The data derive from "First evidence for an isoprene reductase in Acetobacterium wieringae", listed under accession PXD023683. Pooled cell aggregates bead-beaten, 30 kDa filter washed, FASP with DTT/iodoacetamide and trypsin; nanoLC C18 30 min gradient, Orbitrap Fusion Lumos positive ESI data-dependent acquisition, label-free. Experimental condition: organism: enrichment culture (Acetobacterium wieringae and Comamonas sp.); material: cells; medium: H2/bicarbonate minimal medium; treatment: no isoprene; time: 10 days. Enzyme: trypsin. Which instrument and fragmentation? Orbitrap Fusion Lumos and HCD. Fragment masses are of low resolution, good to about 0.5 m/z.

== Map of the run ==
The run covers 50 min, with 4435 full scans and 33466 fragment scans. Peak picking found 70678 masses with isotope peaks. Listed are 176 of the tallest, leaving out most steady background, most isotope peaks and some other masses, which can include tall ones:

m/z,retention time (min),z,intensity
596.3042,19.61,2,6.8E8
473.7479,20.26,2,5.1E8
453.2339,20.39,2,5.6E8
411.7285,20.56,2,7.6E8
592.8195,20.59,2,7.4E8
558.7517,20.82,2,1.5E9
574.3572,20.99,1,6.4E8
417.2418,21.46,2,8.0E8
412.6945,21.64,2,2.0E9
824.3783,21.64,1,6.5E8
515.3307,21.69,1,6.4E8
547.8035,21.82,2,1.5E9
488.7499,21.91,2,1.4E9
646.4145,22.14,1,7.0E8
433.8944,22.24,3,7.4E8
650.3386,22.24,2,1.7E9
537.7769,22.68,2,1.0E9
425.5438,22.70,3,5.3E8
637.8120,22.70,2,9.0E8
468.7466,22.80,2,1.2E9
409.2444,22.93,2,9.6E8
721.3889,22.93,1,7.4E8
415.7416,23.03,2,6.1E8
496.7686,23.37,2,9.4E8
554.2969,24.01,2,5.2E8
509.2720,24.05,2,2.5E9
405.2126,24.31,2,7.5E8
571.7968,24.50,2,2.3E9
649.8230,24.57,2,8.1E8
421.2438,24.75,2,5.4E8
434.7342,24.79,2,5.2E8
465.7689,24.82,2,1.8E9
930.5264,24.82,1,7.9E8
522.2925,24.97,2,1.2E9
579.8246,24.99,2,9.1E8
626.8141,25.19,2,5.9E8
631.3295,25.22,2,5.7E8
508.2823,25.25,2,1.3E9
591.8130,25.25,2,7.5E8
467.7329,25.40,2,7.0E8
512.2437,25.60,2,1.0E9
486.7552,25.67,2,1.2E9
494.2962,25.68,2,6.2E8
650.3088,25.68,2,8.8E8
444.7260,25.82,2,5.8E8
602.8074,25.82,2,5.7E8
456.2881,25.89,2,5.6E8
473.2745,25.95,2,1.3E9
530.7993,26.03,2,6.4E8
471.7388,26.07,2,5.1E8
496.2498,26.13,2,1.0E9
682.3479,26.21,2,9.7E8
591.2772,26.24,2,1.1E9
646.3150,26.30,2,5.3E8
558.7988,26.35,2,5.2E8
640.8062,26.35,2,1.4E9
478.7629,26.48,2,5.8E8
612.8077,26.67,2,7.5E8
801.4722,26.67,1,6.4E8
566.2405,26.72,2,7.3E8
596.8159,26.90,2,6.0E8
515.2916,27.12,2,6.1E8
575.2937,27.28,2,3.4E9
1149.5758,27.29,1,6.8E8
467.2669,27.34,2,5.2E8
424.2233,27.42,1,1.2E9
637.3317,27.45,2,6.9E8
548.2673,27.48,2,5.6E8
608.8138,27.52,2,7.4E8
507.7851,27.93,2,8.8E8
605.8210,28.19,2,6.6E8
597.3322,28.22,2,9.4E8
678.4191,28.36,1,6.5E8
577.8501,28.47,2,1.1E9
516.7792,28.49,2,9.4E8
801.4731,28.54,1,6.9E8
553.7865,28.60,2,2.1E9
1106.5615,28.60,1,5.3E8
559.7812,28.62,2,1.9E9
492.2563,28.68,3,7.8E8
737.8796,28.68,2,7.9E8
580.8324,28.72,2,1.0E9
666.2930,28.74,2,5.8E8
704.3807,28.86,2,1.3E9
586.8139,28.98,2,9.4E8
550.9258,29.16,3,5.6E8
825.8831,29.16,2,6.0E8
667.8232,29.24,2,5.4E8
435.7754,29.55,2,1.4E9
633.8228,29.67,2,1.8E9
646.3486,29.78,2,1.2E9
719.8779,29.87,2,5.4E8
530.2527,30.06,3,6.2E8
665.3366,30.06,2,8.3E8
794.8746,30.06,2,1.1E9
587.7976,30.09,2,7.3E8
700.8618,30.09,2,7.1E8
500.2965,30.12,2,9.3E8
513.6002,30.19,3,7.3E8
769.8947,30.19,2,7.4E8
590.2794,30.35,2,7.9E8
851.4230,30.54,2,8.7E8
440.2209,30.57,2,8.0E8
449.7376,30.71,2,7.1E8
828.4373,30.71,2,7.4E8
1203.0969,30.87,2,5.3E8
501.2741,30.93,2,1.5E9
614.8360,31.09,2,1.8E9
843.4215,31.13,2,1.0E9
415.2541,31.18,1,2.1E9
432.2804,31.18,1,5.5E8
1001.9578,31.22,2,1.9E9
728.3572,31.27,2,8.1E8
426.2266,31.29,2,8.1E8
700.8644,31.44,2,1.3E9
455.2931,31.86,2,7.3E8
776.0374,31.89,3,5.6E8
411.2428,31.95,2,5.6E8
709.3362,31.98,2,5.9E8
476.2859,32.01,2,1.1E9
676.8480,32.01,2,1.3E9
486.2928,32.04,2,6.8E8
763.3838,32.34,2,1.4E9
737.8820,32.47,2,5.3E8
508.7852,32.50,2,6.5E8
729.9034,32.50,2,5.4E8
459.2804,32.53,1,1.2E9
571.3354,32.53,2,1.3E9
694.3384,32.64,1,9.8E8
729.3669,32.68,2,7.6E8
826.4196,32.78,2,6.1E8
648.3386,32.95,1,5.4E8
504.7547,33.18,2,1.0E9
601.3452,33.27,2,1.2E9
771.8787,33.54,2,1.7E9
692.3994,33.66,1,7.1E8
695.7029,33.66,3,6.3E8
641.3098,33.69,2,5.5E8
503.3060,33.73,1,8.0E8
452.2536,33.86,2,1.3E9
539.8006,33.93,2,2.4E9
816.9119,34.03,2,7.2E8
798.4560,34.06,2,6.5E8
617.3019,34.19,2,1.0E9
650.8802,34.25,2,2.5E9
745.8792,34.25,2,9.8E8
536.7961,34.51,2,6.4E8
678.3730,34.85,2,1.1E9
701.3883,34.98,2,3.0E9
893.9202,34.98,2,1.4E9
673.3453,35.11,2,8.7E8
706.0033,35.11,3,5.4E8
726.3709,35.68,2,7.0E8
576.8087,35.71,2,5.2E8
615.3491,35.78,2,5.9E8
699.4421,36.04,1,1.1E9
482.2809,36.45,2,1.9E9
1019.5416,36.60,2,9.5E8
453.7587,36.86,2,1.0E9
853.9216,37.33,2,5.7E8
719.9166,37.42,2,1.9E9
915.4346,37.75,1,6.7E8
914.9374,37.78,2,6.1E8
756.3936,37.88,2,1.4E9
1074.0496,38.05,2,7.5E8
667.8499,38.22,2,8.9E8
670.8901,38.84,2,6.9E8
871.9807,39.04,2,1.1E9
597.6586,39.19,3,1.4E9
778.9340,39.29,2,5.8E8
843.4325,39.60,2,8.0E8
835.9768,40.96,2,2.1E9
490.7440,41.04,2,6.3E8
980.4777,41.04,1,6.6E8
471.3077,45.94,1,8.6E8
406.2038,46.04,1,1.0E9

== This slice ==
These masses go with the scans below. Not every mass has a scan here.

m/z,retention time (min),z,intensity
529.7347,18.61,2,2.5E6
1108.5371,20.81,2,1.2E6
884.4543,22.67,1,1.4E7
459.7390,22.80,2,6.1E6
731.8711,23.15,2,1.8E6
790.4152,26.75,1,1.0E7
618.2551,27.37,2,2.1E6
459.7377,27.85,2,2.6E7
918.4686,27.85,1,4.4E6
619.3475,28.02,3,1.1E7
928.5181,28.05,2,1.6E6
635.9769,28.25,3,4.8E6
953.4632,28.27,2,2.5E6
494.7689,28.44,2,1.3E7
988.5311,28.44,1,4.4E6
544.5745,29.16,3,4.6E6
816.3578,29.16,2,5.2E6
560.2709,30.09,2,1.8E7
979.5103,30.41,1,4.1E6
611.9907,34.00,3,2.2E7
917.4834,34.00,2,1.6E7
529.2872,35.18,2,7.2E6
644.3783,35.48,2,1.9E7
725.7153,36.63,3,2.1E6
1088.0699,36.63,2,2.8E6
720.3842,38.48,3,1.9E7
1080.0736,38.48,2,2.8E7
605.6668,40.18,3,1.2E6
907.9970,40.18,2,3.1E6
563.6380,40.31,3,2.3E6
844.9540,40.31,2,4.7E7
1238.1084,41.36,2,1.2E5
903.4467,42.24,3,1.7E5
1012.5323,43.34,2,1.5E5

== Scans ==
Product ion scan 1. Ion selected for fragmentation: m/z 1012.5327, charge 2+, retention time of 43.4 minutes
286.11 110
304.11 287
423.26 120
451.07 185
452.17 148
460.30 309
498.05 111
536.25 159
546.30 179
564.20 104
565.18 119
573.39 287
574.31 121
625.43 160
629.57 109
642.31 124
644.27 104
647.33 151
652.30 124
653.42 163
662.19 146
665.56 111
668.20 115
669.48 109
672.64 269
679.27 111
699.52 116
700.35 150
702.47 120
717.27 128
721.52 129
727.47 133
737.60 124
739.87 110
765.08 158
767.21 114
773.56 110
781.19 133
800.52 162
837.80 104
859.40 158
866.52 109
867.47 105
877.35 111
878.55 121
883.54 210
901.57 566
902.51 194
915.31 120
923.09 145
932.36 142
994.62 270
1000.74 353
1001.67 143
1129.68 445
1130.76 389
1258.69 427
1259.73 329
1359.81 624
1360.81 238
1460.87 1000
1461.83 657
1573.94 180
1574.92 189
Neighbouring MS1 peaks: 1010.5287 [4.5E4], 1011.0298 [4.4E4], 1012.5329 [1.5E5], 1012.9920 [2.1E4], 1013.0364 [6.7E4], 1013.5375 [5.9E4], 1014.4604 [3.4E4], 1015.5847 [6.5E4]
First choice: STDFLTTEEVTQVITAIR 0.99
Identified fragments:
- b3-H2O, 286.11
- b3, 304.11
- a4, 423.26
- b4, 451.07
- y4, 460.30
- a5, 536.25
- b5-H2O, 546.30
- b5, 564.20
- y5, 573.39
- y5 M+1, 574.31
- b6-H2O, 647.33
- y7, 800.52
- b8-H2O, 877.35
- y8-H2O, 883.54
- y8, 901.57
- y8 M+1, 902.51
- y9, 1000.74
- y9 M+1, 1001.67
- y10, 1129.68
- y10 M+1, 1130.76
- y11, 1258.69
- y11 M+1, 1259.73
- y12, 1359.81
- y12 M+1, 1360.81
- y13, 1460.87
- y13 M+1, 1461.83
- y14, 1573.94
- y14 M+1, 1574.92

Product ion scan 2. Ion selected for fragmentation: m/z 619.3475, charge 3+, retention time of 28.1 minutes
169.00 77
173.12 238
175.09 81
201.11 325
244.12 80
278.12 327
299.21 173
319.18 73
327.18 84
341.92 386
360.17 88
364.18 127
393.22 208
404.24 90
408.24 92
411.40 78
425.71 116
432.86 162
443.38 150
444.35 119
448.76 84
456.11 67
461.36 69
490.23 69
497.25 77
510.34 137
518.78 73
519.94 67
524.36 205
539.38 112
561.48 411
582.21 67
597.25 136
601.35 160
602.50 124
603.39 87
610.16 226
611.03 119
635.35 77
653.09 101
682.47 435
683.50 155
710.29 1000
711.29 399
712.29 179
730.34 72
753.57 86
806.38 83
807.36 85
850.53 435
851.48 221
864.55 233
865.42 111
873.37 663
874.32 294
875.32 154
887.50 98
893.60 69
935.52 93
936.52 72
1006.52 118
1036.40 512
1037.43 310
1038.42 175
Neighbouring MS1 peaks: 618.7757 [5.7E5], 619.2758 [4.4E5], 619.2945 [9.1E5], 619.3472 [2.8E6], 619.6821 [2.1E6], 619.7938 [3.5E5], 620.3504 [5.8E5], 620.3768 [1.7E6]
First choice: LPEVAPAEGAAPAPAAPAKK 0.90
Identified fragments:
- y7++, 341.92
- y4, 443.38
- y10++, 461.36
- b5, 510.34
- y7, 682.47
- y7 M+1, 683.50
- y8, 753.57
- b8, 807.36
- y9, 850.53
- y9 M+1, 851.48
- b9, 864.55
- b9 M+1, 865.42
- b10, 935.52
- b10 M+1, 936.52
- b11, 1006.52

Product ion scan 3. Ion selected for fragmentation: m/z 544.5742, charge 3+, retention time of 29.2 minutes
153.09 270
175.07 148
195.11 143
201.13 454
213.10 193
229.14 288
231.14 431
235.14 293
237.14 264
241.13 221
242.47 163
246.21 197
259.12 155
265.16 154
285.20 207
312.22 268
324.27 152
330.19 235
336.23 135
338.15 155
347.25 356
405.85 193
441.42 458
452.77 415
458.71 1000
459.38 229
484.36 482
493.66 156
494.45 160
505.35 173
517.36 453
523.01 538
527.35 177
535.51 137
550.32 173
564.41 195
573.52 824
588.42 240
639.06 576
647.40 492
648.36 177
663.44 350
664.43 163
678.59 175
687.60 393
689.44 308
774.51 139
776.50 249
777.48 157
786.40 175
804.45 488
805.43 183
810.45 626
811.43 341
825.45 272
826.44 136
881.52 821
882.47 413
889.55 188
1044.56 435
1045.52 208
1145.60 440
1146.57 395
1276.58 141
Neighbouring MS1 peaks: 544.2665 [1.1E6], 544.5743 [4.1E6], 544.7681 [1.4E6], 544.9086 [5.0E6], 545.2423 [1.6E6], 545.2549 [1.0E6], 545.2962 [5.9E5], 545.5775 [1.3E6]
First choice: EEPMTYAYYHATR 0.99
Identified fragments:
- y1, 175.07
- a2, 231.14
- b2-H2O, 241.13
- b2, 259.12
- y5++, 324.27
- y3-NH3, 330.19
- b3-H2O, 338.15
- y3, 347.25
- y6++, 405.85
- y7++, 441.42
- y11+++, 458.71
- y4, 484.36
- b8++, 493.66
- y8++, 523.01
- y9-H2O++, 564.41
- y9++, 573.52
- b5, 588.42
- y10++, 639.06
- y5, 647.40
- y5 M+1, 648.36
- y11-H2O++ or b11++, 678.59
- y11++, 687.60
- y6, 810.45
- y6 M+1, 811.43
- y7, 881.52
- y7 M+1, 882.47
- y8, 1044.56
- y8 M+1, 1045.52
- y9, 1145.60
- y9 M+1, 1146.57
- y10, 1276.58

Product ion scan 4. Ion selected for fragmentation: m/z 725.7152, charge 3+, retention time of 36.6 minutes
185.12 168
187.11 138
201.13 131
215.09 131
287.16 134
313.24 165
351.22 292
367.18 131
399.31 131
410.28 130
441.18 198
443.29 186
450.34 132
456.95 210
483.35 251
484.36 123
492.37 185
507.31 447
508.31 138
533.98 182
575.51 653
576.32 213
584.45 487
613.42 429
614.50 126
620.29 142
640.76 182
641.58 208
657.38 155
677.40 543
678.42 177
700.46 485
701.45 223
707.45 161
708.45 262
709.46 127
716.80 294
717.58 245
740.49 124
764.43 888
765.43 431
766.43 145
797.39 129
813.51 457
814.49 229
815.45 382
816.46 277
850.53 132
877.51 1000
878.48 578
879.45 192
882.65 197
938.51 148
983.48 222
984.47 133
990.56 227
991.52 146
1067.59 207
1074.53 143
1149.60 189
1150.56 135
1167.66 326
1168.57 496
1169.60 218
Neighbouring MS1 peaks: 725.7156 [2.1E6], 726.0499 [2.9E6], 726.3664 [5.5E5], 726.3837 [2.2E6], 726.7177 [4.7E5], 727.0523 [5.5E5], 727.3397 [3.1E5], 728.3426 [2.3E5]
First choice: IAQQSETGPATTIISGLGVGM[Oxidation]K 0.99
Identified fragments:
- b2, 185.12
- b3, 313.24
- y3, 351.22
- b4, 441.18
- y4, 450.34
- y5, 507.31
- y5 M+1, 508.31
- b11-H2O++, 533.98
- b12-H2O++, 584.45
- y6, 620.29
- b6, 657.38
- y7, 677.40
- y7 M+1, 678.42
- y15-H2O++, 700.46
- y8, 764.43
- y8 M+1, 765.43
- b8-H2O, 797.39
- b8, 815.45
- y9, 877.51
- y9 M+1, 878.48
- b10, 983.48
- b10 M+1, 984.47
- y10, 990.56
- y10 M+1, 991.52

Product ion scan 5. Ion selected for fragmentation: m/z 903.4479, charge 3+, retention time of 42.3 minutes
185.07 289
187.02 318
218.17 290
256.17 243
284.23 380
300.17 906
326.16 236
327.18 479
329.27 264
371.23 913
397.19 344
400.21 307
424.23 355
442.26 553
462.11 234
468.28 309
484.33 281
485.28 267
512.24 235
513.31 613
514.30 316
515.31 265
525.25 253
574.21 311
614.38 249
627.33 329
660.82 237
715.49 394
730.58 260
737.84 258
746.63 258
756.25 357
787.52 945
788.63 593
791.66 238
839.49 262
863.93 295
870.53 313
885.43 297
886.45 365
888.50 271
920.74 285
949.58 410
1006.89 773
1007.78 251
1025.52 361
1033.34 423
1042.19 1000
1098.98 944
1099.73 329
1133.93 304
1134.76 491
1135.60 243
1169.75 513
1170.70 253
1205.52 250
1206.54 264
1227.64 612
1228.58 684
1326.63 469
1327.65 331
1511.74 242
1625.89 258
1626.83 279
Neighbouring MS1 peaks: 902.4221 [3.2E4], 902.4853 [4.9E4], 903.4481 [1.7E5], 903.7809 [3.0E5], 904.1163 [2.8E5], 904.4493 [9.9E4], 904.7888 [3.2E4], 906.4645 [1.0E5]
First choice: DALAAALADGTIDALVSDHTPVEEDAK 0.99
Identified fragments:
- b2, 187.02
- y2, 218.17
- b3, 300.17
- b4, 371.23
- b5-H2O, 424.23
- b5, 442.26
- y4, 462.11
- b6, 513.31
- y11++ or y17+++, 614.38
- y14++, 756.25
- y7, 787.52
- y7 M+1, 788.63
- y8, 888.50
- y17++, 920.74
- y19++, 1006.89
- y9, 1025.52
- y20++, 1042.19
- y21++, 1098.98
- y22++, 1133.93
- y23++, 1169.75
- y24++, 1205.52
- y11, 1227.64
- y12, 1326.63
- y12 M+1, 1327.65
- y15, 1625.89
- y15 M+1, 1626.83

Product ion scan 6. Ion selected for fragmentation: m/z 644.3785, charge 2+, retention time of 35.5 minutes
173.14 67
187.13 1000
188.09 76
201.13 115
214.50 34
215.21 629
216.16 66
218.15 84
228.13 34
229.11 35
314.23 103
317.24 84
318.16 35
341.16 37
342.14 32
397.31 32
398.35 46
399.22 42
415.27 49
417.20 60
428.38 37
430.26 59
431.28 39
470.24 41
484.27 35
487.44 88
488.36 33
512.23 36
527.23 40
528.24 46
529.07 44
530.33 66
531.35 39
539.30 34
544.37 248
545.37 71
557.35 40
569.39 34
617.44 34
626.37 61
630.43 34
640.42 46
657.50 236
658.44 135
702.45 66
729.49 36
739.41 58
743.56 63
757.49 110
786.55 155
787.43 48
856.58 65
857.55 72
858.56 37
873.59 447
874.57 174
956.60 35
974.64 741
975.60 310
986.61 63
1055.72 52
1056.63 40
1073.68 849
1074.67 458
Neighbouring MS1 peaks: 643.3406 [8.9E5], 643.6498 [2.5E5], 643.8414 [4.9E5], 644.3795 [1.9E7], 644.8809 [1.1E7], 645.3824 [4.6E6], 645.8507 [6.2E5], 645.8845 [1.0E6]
First choice: TIVTSELGGLVAK 0.99
Identified fragments:
- a2, 187.13
- y2-NH3, 201.13
- b2, 215.21
- y2, 218.15
- b3, 314.23
- y3, 317.24
- b4-H2O, 397.31
- b4, 415.27
- b5-H2O, 484.27
- y5, 487.44
- y5 M+1, 488.36
- y6, 544.37
- y6 M+1, 545.37
- y7-NH3, 640.42
- y7, 657.50
- y8, 786.55
- y8 M+1, 787.43
- y9-NH3, 856.58
- b9, 858.56
- y9, 873.59
- y9 M+1, 874.57
- y10-H2O, 956.60
- y10, 974.64
- y10 M+1, 975.60
- y11-H2O, 1055.72
- y11, 1073.68
- y11 M+1, 1074.67

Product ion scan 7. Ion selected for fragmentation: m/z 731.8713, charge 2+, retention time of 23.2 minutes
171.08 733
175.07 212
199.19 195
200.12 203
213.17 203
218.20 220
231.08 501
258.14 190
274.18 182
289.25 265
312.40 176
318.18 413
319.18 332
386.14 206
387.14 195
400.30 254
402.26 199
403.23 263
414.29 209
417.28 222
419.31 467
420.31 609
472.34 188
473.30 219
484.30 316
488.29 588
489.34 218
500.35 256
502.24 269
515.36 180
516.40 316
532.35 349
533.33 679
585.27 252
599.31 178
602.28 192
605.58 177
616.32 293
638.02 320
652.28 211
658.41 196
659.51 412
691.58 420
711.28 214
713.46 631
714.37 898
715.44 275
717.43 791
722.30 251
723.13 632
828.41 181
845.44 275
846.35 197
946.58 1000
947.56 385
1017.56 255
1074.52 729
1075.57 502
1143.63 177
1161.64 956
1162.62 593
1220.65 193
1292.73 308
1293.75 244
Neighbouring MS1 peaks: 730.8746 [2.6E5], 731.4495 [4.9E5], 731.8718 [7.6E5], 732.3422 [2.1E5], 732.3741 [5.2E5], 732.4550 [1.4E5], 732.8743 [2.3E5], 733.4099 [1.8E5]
First choice: AVMSGATQTQAQAAK 0.99
Identified fragments:
- b2, 171.08
- y2-H2O, 200.12
- y2, 218.20
- a3, 274.18
- y3, 289.25
- y4-NH3, 400.30
- y4, 417.28
- y5, 488.29
- y6-NH3, 599.31
- y6, 616.32
- y7, 717.43
- parent-H2O++, 723.13
- y8-NH3, 828.41
- y8, 845.44
- y9, 946.58
- y9 M+1, 947.56
- y10, 1017.56
- y11, 1074.52
- y11 M+1, 1075.57
- y12-H2O, 1143.63
- y12, 1161.64
- y12 M+1, 1162.62
- y13, 1292.73
- y13 M+1, 1293.75

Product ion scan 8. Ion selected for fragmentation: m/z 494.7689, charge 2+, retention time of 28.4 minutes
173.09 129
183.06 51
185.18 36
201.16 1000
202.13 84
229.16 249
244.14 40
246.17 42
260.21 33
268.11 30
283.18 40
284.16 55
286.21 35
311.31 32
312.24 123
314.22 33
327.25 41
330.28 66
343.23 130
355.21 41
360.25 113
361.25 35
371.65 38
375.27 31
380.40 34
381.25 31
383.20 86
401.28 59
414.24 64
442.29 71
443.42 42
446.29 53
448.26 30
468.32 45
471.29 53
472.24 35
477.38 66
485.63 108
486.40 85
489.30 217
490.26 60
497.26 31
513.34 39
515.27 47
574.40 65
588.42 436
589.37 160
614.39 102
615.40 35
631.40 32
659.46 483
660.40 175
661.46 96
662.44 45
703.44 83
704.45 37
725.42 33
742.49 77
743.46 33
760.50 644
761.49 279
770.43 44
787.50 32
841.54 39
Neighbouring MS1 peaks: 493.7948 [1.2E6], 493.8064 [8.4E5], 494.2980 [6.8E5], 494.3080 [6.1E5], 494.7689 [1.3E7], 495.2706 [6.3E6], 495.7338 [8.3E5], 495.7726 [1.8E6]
First choice: DLTAVENVK 0.99
Identified fragments:
- a2, 201.16
- b2, 229.16
- y2, 246.17
- b3-H2O, 312.24
- b3, 330.28
- y3-NH3, 343.23
- y3, 360.25
- y3 M+1, 361.25
- b4-H2O, 383.20
- b4, 401.28
- y4-H2O, 471.29
- y4, 489.30
- y4 M+1, 490.26
- y5, 588.42
- y5 M+1, 589.37
- y6, 659.46
- y6 M+1, 660.40
- b7-H2O, 725.42
- y7-H2O, 742.49
- y7, 760.50
- y7 M+1, 761.49

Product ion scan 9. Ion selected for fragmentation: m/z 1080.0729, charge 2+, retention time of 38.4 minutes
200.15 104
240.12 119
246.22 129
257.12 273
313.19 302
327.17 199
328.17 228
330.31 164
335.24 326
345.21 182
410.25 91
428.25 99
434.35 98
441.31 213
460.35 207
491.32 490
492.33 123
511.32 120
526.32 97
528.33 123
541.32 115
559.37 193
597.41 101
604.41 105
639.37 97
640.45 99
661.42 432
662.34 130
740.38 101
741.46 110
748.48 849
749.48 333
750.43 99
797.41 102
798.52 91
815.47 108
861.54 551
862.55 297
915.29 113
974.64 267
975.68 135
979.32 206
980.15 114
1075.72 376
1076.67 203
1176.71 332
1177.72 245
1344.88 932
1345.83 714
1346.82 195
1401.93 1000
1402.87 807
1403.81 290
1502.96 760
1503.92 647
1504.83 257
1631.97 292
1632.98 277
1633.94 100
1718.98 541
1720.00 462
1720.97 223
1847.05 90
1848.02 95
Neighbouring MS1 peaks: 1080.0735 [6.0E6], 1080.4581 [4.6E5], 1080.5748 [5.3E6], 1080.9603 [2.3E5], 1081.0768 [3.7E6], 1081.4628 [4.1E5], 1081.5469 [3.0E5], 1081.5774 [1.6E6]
Compared with scan 4, this peptide measures about 15.99 Da lighter. Recurring here: that scan's b3, b4 and b8. Shifted by that mass: scan 4's y3 to 335.24, y4 to 434.35, y5 to 491.32, y6 to 604.41, y7 to 661.42.
First choice: IAQQSETGPATTIISGLGVGMK 0.99
Identified fragments:
- b3, 313.19
- y3, 335.24
- y4, 434.35
- b4, 441.31
- y5, 491.32
- y5 M+1, 492.33
- b5-NH3, 511.32
- b5, 528.33
- y6, 604.41
- b6-H2O, 639.37
- b6-NH3, 640.45
- y7, 661.42
- y7 M+1, 662.34
- b7-H2O, 740.38
- b7-NH3, 741.46
- y8, 748.48
- y8 M+1, 749.48
- b8-H2O, 797.41
- b8, 815.47
- y9, 861.54
- y9 M+1, 862.55
- y19-H2O++, 915.29
- y10, 974.64
- y10 M+1, 975.68
- y20-H2O++, 979.32
- y11, 1075.72
- y11 M+1, 1076.67
- y12, 1176.71
- y12 M+1, 1177.72
- y14, 1344.88
- y14 M+1, 1345.83
- y15, 1401.93
- y15 M+1, 1402.87
- y16, 1502.96
- y16 M+1, 1503.92
- y17, 1631.97
- y17 M+1, 1632.98
- y18, 1718.98
- y18 M+1, 1720.00
- y19, 1847.05
- y19 M+1, 1848.02

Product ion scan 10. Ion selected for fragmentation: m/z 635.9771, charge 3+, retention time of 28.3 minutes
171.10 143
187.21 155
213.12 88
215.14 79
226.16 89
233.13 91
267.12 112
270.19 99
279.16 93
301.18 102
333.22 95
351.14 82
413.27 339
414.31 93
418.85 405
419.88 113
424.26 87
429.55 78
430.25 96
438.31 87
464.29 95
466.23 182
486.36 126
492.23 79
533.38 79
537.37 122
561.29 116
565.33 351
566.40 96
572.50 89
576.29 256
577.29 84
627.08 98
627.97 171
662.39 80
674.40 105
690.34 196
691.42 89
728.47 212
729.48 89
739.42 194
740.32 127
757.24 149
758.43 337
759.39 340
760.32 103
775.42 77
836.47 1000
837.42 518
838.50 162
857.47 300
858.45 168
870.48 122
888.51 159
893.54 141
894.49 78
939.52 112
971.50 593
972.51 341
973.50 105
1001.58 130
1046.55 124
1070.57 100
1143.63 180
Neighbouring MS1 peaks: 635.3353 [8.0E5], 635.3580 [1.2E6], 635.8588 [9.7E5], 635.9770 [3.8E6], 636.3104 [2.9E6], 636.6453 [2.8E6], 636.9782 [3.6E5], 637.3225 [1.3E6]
First choice: TLNHVYENVPYYHEK 0.99
Identified fragments:
- a2, 187.21
- b2, 215.14
- a3, 301.18
- y3, 413.27
- y3 M+1, 414.31
- y6++, 418.85
- b7++, 429.55
- a4, 438.31
- b4, 466.23
- b8++, 486.36
- a5, 537.37
- b5, 565.33
- b5 M+1, 566.40
- y4, 576.29
- y4 M+1, 577.29
- y10-H2O++, 662.39
- b6, 728.47
- b6 M+1, 729.48
- y5, 739.42
- y6, 836.47
- y6 M+1, 837.42
- b7, 857.47
- b7 M+1, 858.45
- b8, 971.50
- b8 M+1, 972.51
- b9, 1070.57

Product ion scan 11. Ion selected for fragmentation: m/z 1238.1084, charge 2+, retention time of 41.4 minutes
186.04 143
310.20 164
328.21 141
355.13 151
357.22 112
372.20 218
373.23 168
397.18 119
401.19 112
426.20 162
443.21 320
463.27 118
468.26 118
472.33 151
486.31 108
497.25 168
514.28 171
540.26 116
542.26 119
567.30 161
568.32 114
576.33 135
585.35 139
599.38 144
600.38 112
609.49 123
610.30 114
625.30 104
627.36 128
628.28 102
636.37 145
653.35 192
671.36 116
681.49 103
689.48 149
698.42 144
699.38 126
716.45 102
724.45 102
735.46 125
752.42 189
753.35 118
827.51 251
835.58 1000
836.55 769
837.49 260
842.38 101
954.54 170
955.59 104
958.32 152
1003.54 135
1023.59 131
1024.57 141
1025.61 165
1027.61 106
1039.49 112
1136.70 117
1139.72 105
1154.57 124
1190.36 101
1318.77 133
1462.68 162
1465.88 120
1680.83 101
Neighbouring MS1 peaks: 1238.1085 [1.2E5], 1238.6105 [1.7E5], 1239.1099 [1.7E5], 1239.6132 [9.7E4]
First choice: ANADAPIVSTVDDPVMITNANLAY 0.90
Identified fragments:
- b2, 186.04
- b4-NH3, 355.13
- b4, 372.20
- b5-NH3, 426.20
- b5, 443.21
- y4-NH3, 463.27
- b6, 540.26
- a7, 625.30
- b7-NH3, 636.37
- b7, 653.35
- a8, 724.45
- b8-NH3, 735.46
- b8, 752.42
- b8 M+1, 753.35
- b11, 1039.49
- b12, 1154.57
- b15, 1465.88

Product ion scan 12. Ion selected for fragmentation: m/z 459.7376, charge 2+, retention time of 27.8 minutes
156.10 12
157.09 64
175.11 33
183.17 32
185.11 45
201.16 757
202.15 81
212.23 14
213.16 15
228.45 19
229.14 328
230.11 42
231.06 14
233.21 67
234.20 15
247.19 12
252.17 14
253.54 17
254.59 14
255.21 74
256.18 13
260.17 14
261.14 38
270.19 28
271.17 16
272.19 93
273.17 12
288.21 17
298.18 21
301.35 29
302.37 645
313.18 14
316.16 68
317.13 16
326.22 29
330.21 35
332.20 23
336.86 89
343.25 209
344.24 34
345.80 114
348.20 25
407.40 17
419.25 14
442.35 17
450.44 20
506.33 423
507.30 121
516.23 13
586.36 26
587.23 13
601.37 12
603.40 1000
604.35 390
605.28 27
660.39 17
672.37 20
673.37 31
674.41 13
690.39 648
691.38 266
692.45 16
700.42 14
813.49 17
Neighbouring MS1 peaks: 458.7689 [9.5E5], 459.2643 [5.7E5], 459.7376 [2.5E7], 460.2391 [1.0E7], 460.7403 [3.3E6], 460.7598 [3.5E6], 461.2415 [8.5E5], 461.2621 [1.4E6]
First choice: DLSPYAPR 0.99
Identified fragments:
- y1-H2O, 157.09
- y1, 175.11
- a2, 201.16
- b2, 229.14
- y2-NH3, 255.21
- y2, 272.19
- b3-H2O, 298.18
- y5++, 302.37
- b3, 316.16
- y3-NH3, 326.22
- y6-H2O++, 336.86
- y3, 343.25
- y6++, 345.80
- y4, 506.33
- y4 M+1, 507.30
- y5-NH3, 586.36
- y5-NH3 M+1, 587.23
- y5, 603.40
- y5 M+1, 604.35
- y6-NH3, 673.37
- y6-NH3 M+1, 674.41
- y6, 690.39
- y6 M+1, 691.38

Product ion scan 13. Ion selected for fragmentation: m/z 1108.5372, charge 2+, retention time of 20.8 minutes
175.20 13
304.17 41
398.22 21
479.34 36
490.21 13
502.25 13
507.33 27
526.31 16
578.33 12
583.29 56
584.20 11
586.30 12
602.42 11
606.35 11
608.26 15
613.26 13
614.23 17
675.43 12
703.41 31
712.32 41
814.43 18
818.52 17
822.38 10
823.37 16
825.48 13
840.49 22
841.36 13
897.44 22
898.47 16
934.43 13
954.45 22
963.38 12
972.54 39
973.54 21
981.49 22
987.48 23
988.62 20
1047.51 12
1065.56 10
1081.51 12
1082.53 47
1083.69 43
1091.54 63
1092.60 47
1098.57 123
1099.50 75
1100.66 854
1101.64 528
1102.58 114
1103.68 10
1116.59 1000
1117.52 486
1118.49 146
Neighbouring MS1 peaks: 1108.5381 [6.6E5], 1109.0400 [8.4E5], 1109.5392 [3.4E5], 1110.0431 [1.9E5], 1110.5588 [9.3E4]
First choice: no confident match

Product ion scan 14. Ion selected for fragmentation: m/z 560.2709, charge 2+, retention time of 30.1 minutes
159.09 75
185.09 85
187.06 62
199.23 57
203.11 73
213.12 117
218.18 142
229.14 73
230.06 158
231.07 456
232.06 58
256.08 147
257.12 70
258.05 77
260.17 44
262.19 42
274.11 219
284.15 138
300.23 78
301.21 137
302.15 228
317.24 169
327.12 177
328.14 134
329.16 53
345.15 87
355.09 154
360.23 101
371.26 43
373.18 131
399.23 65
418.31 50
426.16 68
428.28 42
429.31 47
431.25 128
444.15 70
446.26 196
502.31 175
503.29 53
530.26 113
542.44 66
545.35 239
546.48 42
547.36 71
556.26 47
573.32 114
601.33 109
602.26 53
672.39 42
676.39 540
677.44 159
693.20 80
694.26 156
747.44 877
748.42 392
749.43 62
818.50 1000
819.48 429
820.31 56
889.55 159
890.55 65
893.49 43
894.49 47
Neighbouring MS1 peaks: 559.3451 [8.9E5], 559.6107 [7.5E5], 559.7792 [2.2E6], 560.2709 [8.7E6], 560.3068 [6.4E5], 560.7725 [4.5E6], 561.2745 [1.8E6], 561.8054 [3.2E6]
First choice: DN[Deamidated]AAAMVEVAK 0.80
Identified fragments:
- a2, 203.11
- b2-H2O, 213.12
- y2, 218.18
- b2, 231.07
- a3, 274.11
- b3-H2O, 284.15
- y3-NH3, 300.23
- b3, 302.15
- y3, 317.24
- a4, 345.15
- b4-H2O, 355.09
- b4, 373.18
- b5-H2O, 426.16
- y4-H2O, 428.28
- y4-NH3, 429.31
- b5, 444.15
- y4, 446.26
- y5, 545.35
- y5 M+1, 546.48
- y6, 676.39
- y6 M+1, 677.44
- y7, 747.44
- y7 M+1, 748.42
- y8, 818.50
- y8 M+1, 819.48
- y9, 889.55
- y9 M+1, 890.55

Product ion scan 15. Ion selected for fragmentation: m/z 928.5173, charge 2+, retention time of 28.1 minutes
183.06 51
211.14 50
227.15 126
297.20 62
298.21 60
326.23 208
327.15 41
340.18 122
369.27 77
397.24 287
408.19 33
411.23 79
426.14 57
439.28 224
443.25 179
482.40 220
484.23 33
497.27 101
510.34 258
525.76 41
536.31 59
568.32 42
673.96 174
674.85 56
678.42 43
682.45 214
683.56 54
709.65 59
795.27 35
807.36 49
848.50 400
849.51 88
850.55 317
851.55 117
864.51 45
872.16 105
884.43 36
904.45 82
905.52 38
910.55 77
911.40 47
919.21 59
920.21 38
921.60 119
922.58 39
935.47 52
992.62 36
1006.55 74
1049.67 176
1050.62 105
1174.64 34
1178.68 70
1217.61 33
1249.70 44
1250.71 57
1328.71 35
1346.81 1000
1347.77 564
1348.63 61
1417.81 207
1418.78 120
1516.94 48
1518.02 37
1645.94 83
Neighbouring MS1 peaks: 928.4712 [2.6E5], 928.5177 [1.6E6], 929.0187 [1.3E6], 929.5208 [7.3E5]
The same neutral mass as scan 2, in a different charge state and at about the same time. Recurring here: that scan's b5, b8, b9, b10, b11, y4, y7 and y9.
First choice: LPEVAPAEGAAPAPAAPAKK 0.99
Identified fragments:
- a2, 183.06
- b2, 211.14
- b3, 340.18
- a4, 411.23
- b4, 439.28
- y4, 443.25
- a5, 482.40
- y5-NH3 or y11++, 497.27
- b5, 510.34
- y6-NH3, 568.32
- y15++, 673.96
- b7, 678.42
- y7, 682.45
- y7 M+1, 683.56
- y16++, 709.65
- b8, 807.36
- y9, 850.55
- y9 M+1, 851.55
- b9, 864.51
- y19++, 872.16
- y10, 921.60
- y10 M+1, 922.58
- b10, 935.47
- y11, 992.62
- b11, 1006.55
- y12, 1049.67
- y12 M+1, 1050.62
- b13, 1174.64
- y13, 1178.68
- y14, 1249.70
- y15-H2O, 1328.71
- y15, 1346.81
- y15 M+1, 1347.77
- y16, 1417.81
- y16 M+1, 1418.78
- y17, 1516.94
- y17 M+1, 1518.02
- y18, 1645.94

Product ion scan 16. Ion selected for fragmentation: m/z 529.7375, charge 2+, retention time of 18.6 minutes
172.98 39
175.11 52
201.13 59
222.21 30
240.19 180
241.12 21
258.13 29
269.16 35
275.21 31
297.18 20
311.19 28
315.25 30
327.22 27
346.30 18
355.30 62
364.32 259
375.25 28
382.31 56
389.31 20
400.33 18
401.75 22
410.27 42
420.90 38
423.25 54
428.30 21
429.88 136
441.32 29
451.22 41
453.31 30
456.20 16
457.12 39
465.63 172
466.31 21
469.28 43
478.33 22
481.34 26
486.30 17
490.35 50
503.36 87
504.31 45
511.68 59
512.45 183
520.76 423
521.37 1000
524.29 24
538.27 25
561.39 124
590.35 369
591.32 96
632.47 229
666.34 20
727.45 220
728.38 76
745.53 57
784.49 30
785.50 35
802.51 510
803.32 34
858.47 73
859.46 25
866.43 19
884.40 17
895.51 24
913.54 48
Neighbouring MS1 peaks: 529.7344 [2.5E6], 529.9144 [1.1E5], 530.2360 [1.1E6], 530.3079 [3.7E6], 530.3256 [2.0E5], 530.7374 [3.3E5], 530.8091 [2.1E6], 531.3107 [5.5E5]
First choice: EAMHSQAER 0.99
Identified fragments:
- y1, 175.11
- b2, 201.13
- y6++, 364.32
- y3, 375.25
- y7++, 429.88
- b4-H2O, 451.22
- y8++, 465.63
- b4, 469.28
- y4-NH3, 486.30
- y4, 503.36
- parent-H2O++, 520.76
- b5-H2O, 538.27
- y5, 590.35
- y5 M+1, 591.32
- b6-H2O, 666.34
- y6, 727.45
- y6 M+1, 728.38
- y7, 858.47
- y7 M+1, 859.46
- b8-H2O, 866.43
- b8, 884.40

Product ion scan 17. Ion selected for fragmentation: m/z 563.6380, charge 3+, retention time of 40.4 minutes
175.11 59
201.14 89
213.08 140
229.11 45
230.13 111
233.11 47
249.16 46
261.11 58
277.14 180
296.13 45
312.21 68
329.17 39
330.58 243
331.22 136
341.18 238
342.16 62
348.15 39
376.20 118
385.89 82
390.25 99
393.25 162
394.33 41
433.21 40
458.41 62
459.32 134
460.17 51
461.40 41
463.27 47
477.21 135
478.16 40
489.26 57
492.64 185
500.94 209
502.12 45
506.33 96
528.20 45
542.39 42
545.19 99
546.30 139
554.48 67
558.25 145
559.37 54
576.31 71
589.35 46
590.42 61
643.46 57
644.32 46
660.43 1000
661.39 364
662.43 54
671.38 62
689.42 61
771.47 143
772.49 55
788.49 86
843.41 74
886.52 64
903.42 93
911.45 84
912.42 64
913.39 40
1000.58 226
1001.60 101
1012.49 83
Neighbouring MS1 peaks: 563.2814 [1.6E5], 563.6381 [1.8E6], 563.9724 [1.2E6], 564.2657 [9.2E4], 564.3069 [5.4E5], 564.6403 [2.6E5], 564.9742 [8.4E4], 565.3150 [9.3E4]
First choice: ISIFEVPDQPGIAFR 0.99
Identified fragments:
- y1, 175.11
- b2, 201.14
- y3-NH3, 376.20
- y3, 393.25
- y3 M+1, 394.33
- y4-NH3, 489.26
- y9++, 500.94
- y4, 506.33
- y5-NH3, 546.30
- b5, 590.42
- y6-NH3, 643.46
- y6, 660.43
- y6 M+1, 661.39
- b6-H2O, 671.38
- b6, 689.42
- y7-NH3, 771.47
- y7-NH3 M+1, 772.49
- y7, 788.49
- y8, 903.42
- y9, 1000.58
- y9 M+1, 1001.60
- b9-NH3, 1012.49

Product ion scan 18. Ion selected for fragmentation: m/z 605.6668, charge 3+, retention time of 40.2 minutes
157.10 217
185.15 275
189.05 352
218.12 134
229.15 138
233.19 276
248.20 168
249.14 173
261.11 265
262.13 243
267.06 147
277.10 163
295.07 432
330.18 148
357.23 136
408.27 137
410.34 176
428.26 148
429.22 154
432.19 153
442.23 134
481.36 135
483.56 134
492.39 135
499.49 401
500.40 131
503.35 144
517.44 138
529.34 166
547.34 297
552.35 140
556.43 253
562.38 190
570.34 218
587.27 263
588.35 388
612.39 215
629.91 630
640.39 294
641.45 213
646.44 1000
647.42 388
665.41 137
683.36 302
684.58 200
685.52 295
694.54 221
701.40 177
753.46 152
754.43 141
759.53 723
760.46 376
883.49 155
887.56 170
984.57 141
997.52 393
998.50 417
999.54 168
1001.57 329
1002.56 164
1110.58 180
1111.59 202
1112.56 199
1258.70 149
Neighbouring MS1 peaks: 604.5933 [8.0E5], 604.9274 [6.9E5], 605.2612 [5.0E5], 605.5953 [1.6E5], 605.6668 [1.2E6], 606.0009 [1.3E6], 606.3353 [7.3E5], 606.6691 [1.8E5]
First choice: IATTTAAALNQIVDDVAK 0.99
Identified fragments:
- a2, 157.10
- b2, 185.15
- y2, 218.12
- y4, 432.19
- y5, 547.34
- b7-H2O, 612.39
- y6, 646.44
- y6 M+1, 647.42
- b14-H2O++ or b8-H2O, 683.36
- b8, 701.40
- y7, 759.53
- y7 M+1, 760.46
- y8, 887.56
- y9-NH3, 984.57
- y9, 1001.57
- y9 M+1, 1002.56

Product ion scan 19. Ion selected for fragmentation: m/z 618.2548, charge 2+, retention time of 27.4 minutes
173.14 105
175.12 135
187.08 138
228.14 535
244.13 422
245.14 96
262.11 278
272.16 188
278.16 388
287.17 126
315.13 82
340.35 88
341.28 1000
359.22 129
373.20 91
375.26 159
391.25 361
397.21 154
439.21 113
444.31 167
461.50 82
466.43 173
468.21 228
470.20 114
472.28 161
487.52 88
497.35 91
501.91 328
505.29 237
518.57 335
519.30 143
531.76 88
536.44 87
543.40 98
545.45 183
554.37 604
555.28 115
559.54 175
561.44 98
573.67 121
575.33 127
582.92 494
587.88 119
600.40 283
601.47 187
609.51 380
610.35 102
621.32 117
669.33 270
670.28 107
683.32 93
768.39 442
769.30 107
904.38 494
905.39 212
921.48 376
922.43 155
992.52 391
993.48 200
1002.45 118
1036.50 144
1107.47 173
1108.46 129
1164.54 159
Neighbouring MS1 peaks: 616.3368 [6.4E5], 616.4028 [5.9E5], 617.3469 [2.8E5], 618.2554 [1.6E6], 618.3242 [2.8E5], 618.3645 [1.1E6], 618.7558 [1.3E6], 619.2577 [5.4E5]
First choice: no confident match

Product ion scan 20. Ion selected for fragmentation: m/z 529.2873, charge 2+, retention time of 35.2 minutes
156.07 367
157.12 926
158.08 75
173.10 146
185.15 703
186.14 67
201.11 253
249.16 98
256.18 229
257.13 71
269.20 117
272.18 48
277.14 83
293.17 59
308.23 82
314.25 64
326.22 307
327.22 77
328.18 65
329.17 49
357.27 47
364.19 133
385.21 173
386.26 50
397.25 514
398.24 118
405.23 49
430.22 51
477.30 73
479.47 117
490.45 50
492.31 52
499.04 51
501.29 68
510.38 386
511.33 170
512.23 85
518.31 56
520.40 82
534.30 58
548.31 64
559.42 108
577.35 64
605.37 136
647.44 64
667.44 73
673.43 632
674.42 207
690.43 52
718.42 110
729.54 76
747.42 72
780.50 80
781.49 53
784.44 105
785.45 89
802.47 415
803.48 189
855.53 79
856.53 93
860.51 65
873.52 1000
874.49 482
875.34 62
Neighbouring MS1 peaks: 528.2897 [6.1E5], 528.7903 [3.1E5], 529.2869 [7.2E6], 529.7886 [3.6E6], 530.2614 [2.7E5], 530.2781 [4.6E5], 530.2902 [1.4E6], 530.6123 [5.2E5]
First choice: ALAEYIAGLH 0.99
Identified fragments:
- y1, 156.07
- a2, 157.12
- b2, 185.15
- b3, 256.18
- y2, 269.20
- y3-H2O, 308.23
- y3, 326.22
- a4, 357.27
- b4, 385.21
- b4 M+1, 386.26
- y4, 397.25
- y4 M+1, 398.24
- y5-H2O, 492.31
- y5, 510.38
- y5 M+1, 511.33
- parent-H2O++, 520.40
- b5, 548.31
- y6, 673.43
- y6 M+1, 674.42
- y7-H2O, 784.44
- y7, 802.47
- y7 M+1, 803.48
- y8-H2O, 855.53
- y8, 873.52
- y8 M+1, 874.49

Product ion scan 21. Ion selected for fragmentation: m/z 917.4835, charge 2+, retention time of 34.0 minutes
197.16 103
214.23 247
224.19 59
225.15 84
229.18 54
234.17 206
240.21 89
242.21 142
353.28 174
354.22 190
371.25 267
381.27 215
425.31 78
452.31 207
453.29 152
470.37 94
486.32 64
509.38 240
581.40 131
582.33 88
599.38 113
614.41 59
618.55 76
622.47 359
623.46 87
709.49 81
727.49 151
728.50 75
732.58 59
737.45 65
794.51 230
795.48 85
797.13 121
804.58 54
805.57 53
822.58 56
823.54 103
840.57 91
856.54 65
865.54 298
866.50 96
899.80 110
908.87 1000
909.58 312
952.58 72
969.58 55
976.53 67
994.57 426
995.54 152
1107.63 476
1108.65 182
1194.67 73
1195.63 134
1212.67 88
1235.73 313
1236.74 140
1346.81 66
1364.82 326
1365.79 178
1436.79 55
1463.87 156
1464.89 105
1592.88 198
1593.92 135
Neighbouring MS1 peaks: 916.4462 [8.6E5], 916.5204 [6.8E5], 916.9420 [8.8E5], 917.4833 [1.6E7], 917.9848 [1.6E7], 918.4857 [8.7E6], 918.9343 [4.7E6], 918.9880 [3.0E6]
First choice: QIEVEKLEAGDIGAFSK 0.99
Identified fragments:
- a2, 214.23
- b2-H2O, 224.19
- b2-NH3, 225.15
- y2, 234.17
- b2, 242.21
- b3-H2O, 353.28
- b3-NH3, 354.22
- b3, 371.25
- y3, 381.27
- y4 or b4-H2O, 452.31
- b4, 470.37
- y5, 509.38
- b5-H2O, 581.40
- b5, 599.38
- y12++, 618.55
- y6, 622.47
- y6 M+1, 623.46
- b6-H2O, 709.49
- b6, 727.49
- b6 M+1, 728.50
- y14++, 732.58
- y7, 737.45
- y8, 794.51
- y8 M+1, 795.48
- y15++, 797.13
- b7-H2O, 822.58
- b7-NH3, 823.54
- b7, 840.57
- y9, 865.54
- y9 M+1, 866.50
- parent-H2O++, 908.87
- b8-NH3, 952.58
- b8, 969.58
- y10-H2O, 976.53
- y10, 994.57
- y10 M+1, 995.54
- y11, 1107.63
- y11 M+1, 1108.65
- b11-H2O, 1194.67
- b11-NH3, 1195.63
- b11, 1212.67
- y12, 1235.73
- y12 M+1, 1236.74
- y13-H2O, 1346.81
- y13, 1364.82
- b14-NH3, 1436.79
- y14, 1463.87
- y14 M+1, 1464.89
- y15, 1592.88
- y15 M+1, 1593.92

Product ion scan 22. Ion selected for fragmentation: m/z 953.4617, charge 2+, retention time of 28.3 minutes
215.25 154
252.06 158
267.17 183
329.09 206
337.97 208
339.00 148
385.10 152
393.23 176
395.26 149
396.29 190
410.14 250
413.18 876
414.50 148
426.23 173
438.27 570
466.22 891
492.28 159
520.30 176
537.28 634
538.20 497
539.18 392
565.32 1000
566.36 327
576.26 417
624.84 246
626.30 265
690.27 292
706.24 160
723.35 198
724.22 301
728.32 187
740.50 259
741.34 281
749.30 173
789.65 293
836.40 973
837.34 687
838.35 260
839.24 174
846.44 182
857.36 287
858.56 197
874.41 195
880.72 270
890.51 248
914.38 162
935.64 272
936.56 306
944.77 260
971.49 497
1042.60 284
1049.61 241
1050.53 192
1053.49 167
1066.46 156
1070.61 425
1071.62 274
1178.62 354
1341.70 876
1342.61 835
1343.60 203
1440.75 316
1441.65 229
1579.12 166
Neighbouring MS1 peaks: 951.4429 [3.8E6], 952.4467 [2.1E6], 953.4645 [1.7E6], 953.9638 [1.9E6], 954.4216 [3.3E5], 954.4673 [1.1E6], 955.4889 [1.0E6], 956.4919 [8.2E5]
The same neutral mass as scan 10, at another charge and at about the same time. Shared peaks include scan 10's b5, b6, b7, b8, b9, y3, y4 and y6.
First choice: TLNHVYENVPYYHEK 0.99
Identified fragments:
- b2, 215.25
- b3, 329.09
- y3-H2O, 395.26
- y3-NH3, 396.29
- y3, 413.18
- a4, 438.27
- b4, 466.22
- a5, 537.28
- b5, 565.32
- b5 M+1, 566.36
- y4, 576.26
- b6, 728.32
- y12++, 789.65
- y6, 836.40
- y13++, 846.44
- b7, 857.36
- b7 M+1, 858.56
- parent-H2O++, 944.77
- b8, 971.49
- y8, 1049.61
- y8 M+1, 1050.53
- b9-NH3, 1053.49
- b9, 1070.61
- b9 M+1, 1071.62
- y9, 1178.62
- y10, 1341.70
- y10 M+1, 1342.61
- y11, 1440.75
- y11 M+1, 1441.65

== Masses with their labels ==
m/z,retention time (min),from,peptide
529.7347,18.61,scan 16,EAMHSQAER
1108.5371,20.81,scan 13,unknown
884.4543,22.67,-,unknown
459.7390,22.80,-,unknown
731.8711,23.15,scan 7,AVMSGATQTQAQAAK
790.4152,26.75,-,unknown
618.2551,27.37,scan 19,unknown
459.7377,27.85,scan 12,DLSPYAPR
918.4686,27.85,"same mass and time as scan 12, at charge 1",DLSPYAPR
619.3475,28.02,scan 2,LPEVAPAEGAAPAPAAPAKK
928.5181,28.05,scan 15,LPEVAPAEGAAPAPAAPAKK
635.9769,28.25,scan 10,TLNHVYENVPYYHEK
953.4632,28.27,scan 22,TLNHVYENVPYYHEK
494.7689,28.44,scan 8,DLTAVENVK
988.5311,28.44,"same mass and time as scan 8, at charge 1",DLTAVENVK
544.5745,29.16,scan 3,EEPMTYAYYHATR
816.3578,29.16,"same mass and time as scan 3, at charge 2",EEPMTYAYYHATR
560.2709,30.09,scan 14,DN[Deamidated]AAAMVEVAK (uncertain)
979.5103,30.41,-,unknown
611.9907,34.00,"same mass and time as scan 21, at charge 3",QIEVEKLEAGDIGAFSK
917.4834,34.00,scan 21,QIEVEKLEAGDIGAFSK
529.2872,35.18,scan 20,ALAEYIAGLH
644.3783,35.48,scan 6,TIVTSELGGLVAK
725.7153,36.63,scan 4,IAQQSETGPATTIISGLGVGM[Oxidation]K
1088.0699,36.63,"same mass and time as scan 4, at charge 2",IAQQSETGPATTIISGLGVGM[Oxidation]K
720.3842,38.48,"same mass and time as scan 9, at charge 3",IAQQSETGPATTIISGLGVGMK
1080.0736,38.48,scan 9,IAQQSETGPATTIISGLGVGMK
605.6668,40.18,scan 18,IATTTAAALNQIVDDVAK
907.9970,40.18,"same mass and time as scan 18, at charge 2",IATTTAAALNQIVDDVAK
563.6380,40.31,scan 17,ISIFEVPDQPGIAFR
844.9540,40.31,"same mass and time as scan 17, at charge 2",ISIFEVPDQPGIAFR
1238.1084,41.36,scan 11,ANADAPIVSTVDDPVMITNANLAY
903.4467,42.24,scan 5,DALAAALADGTIDALVSDHTPVEEDAK
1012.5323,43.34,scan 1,STDFLTTEEVTQVITAIR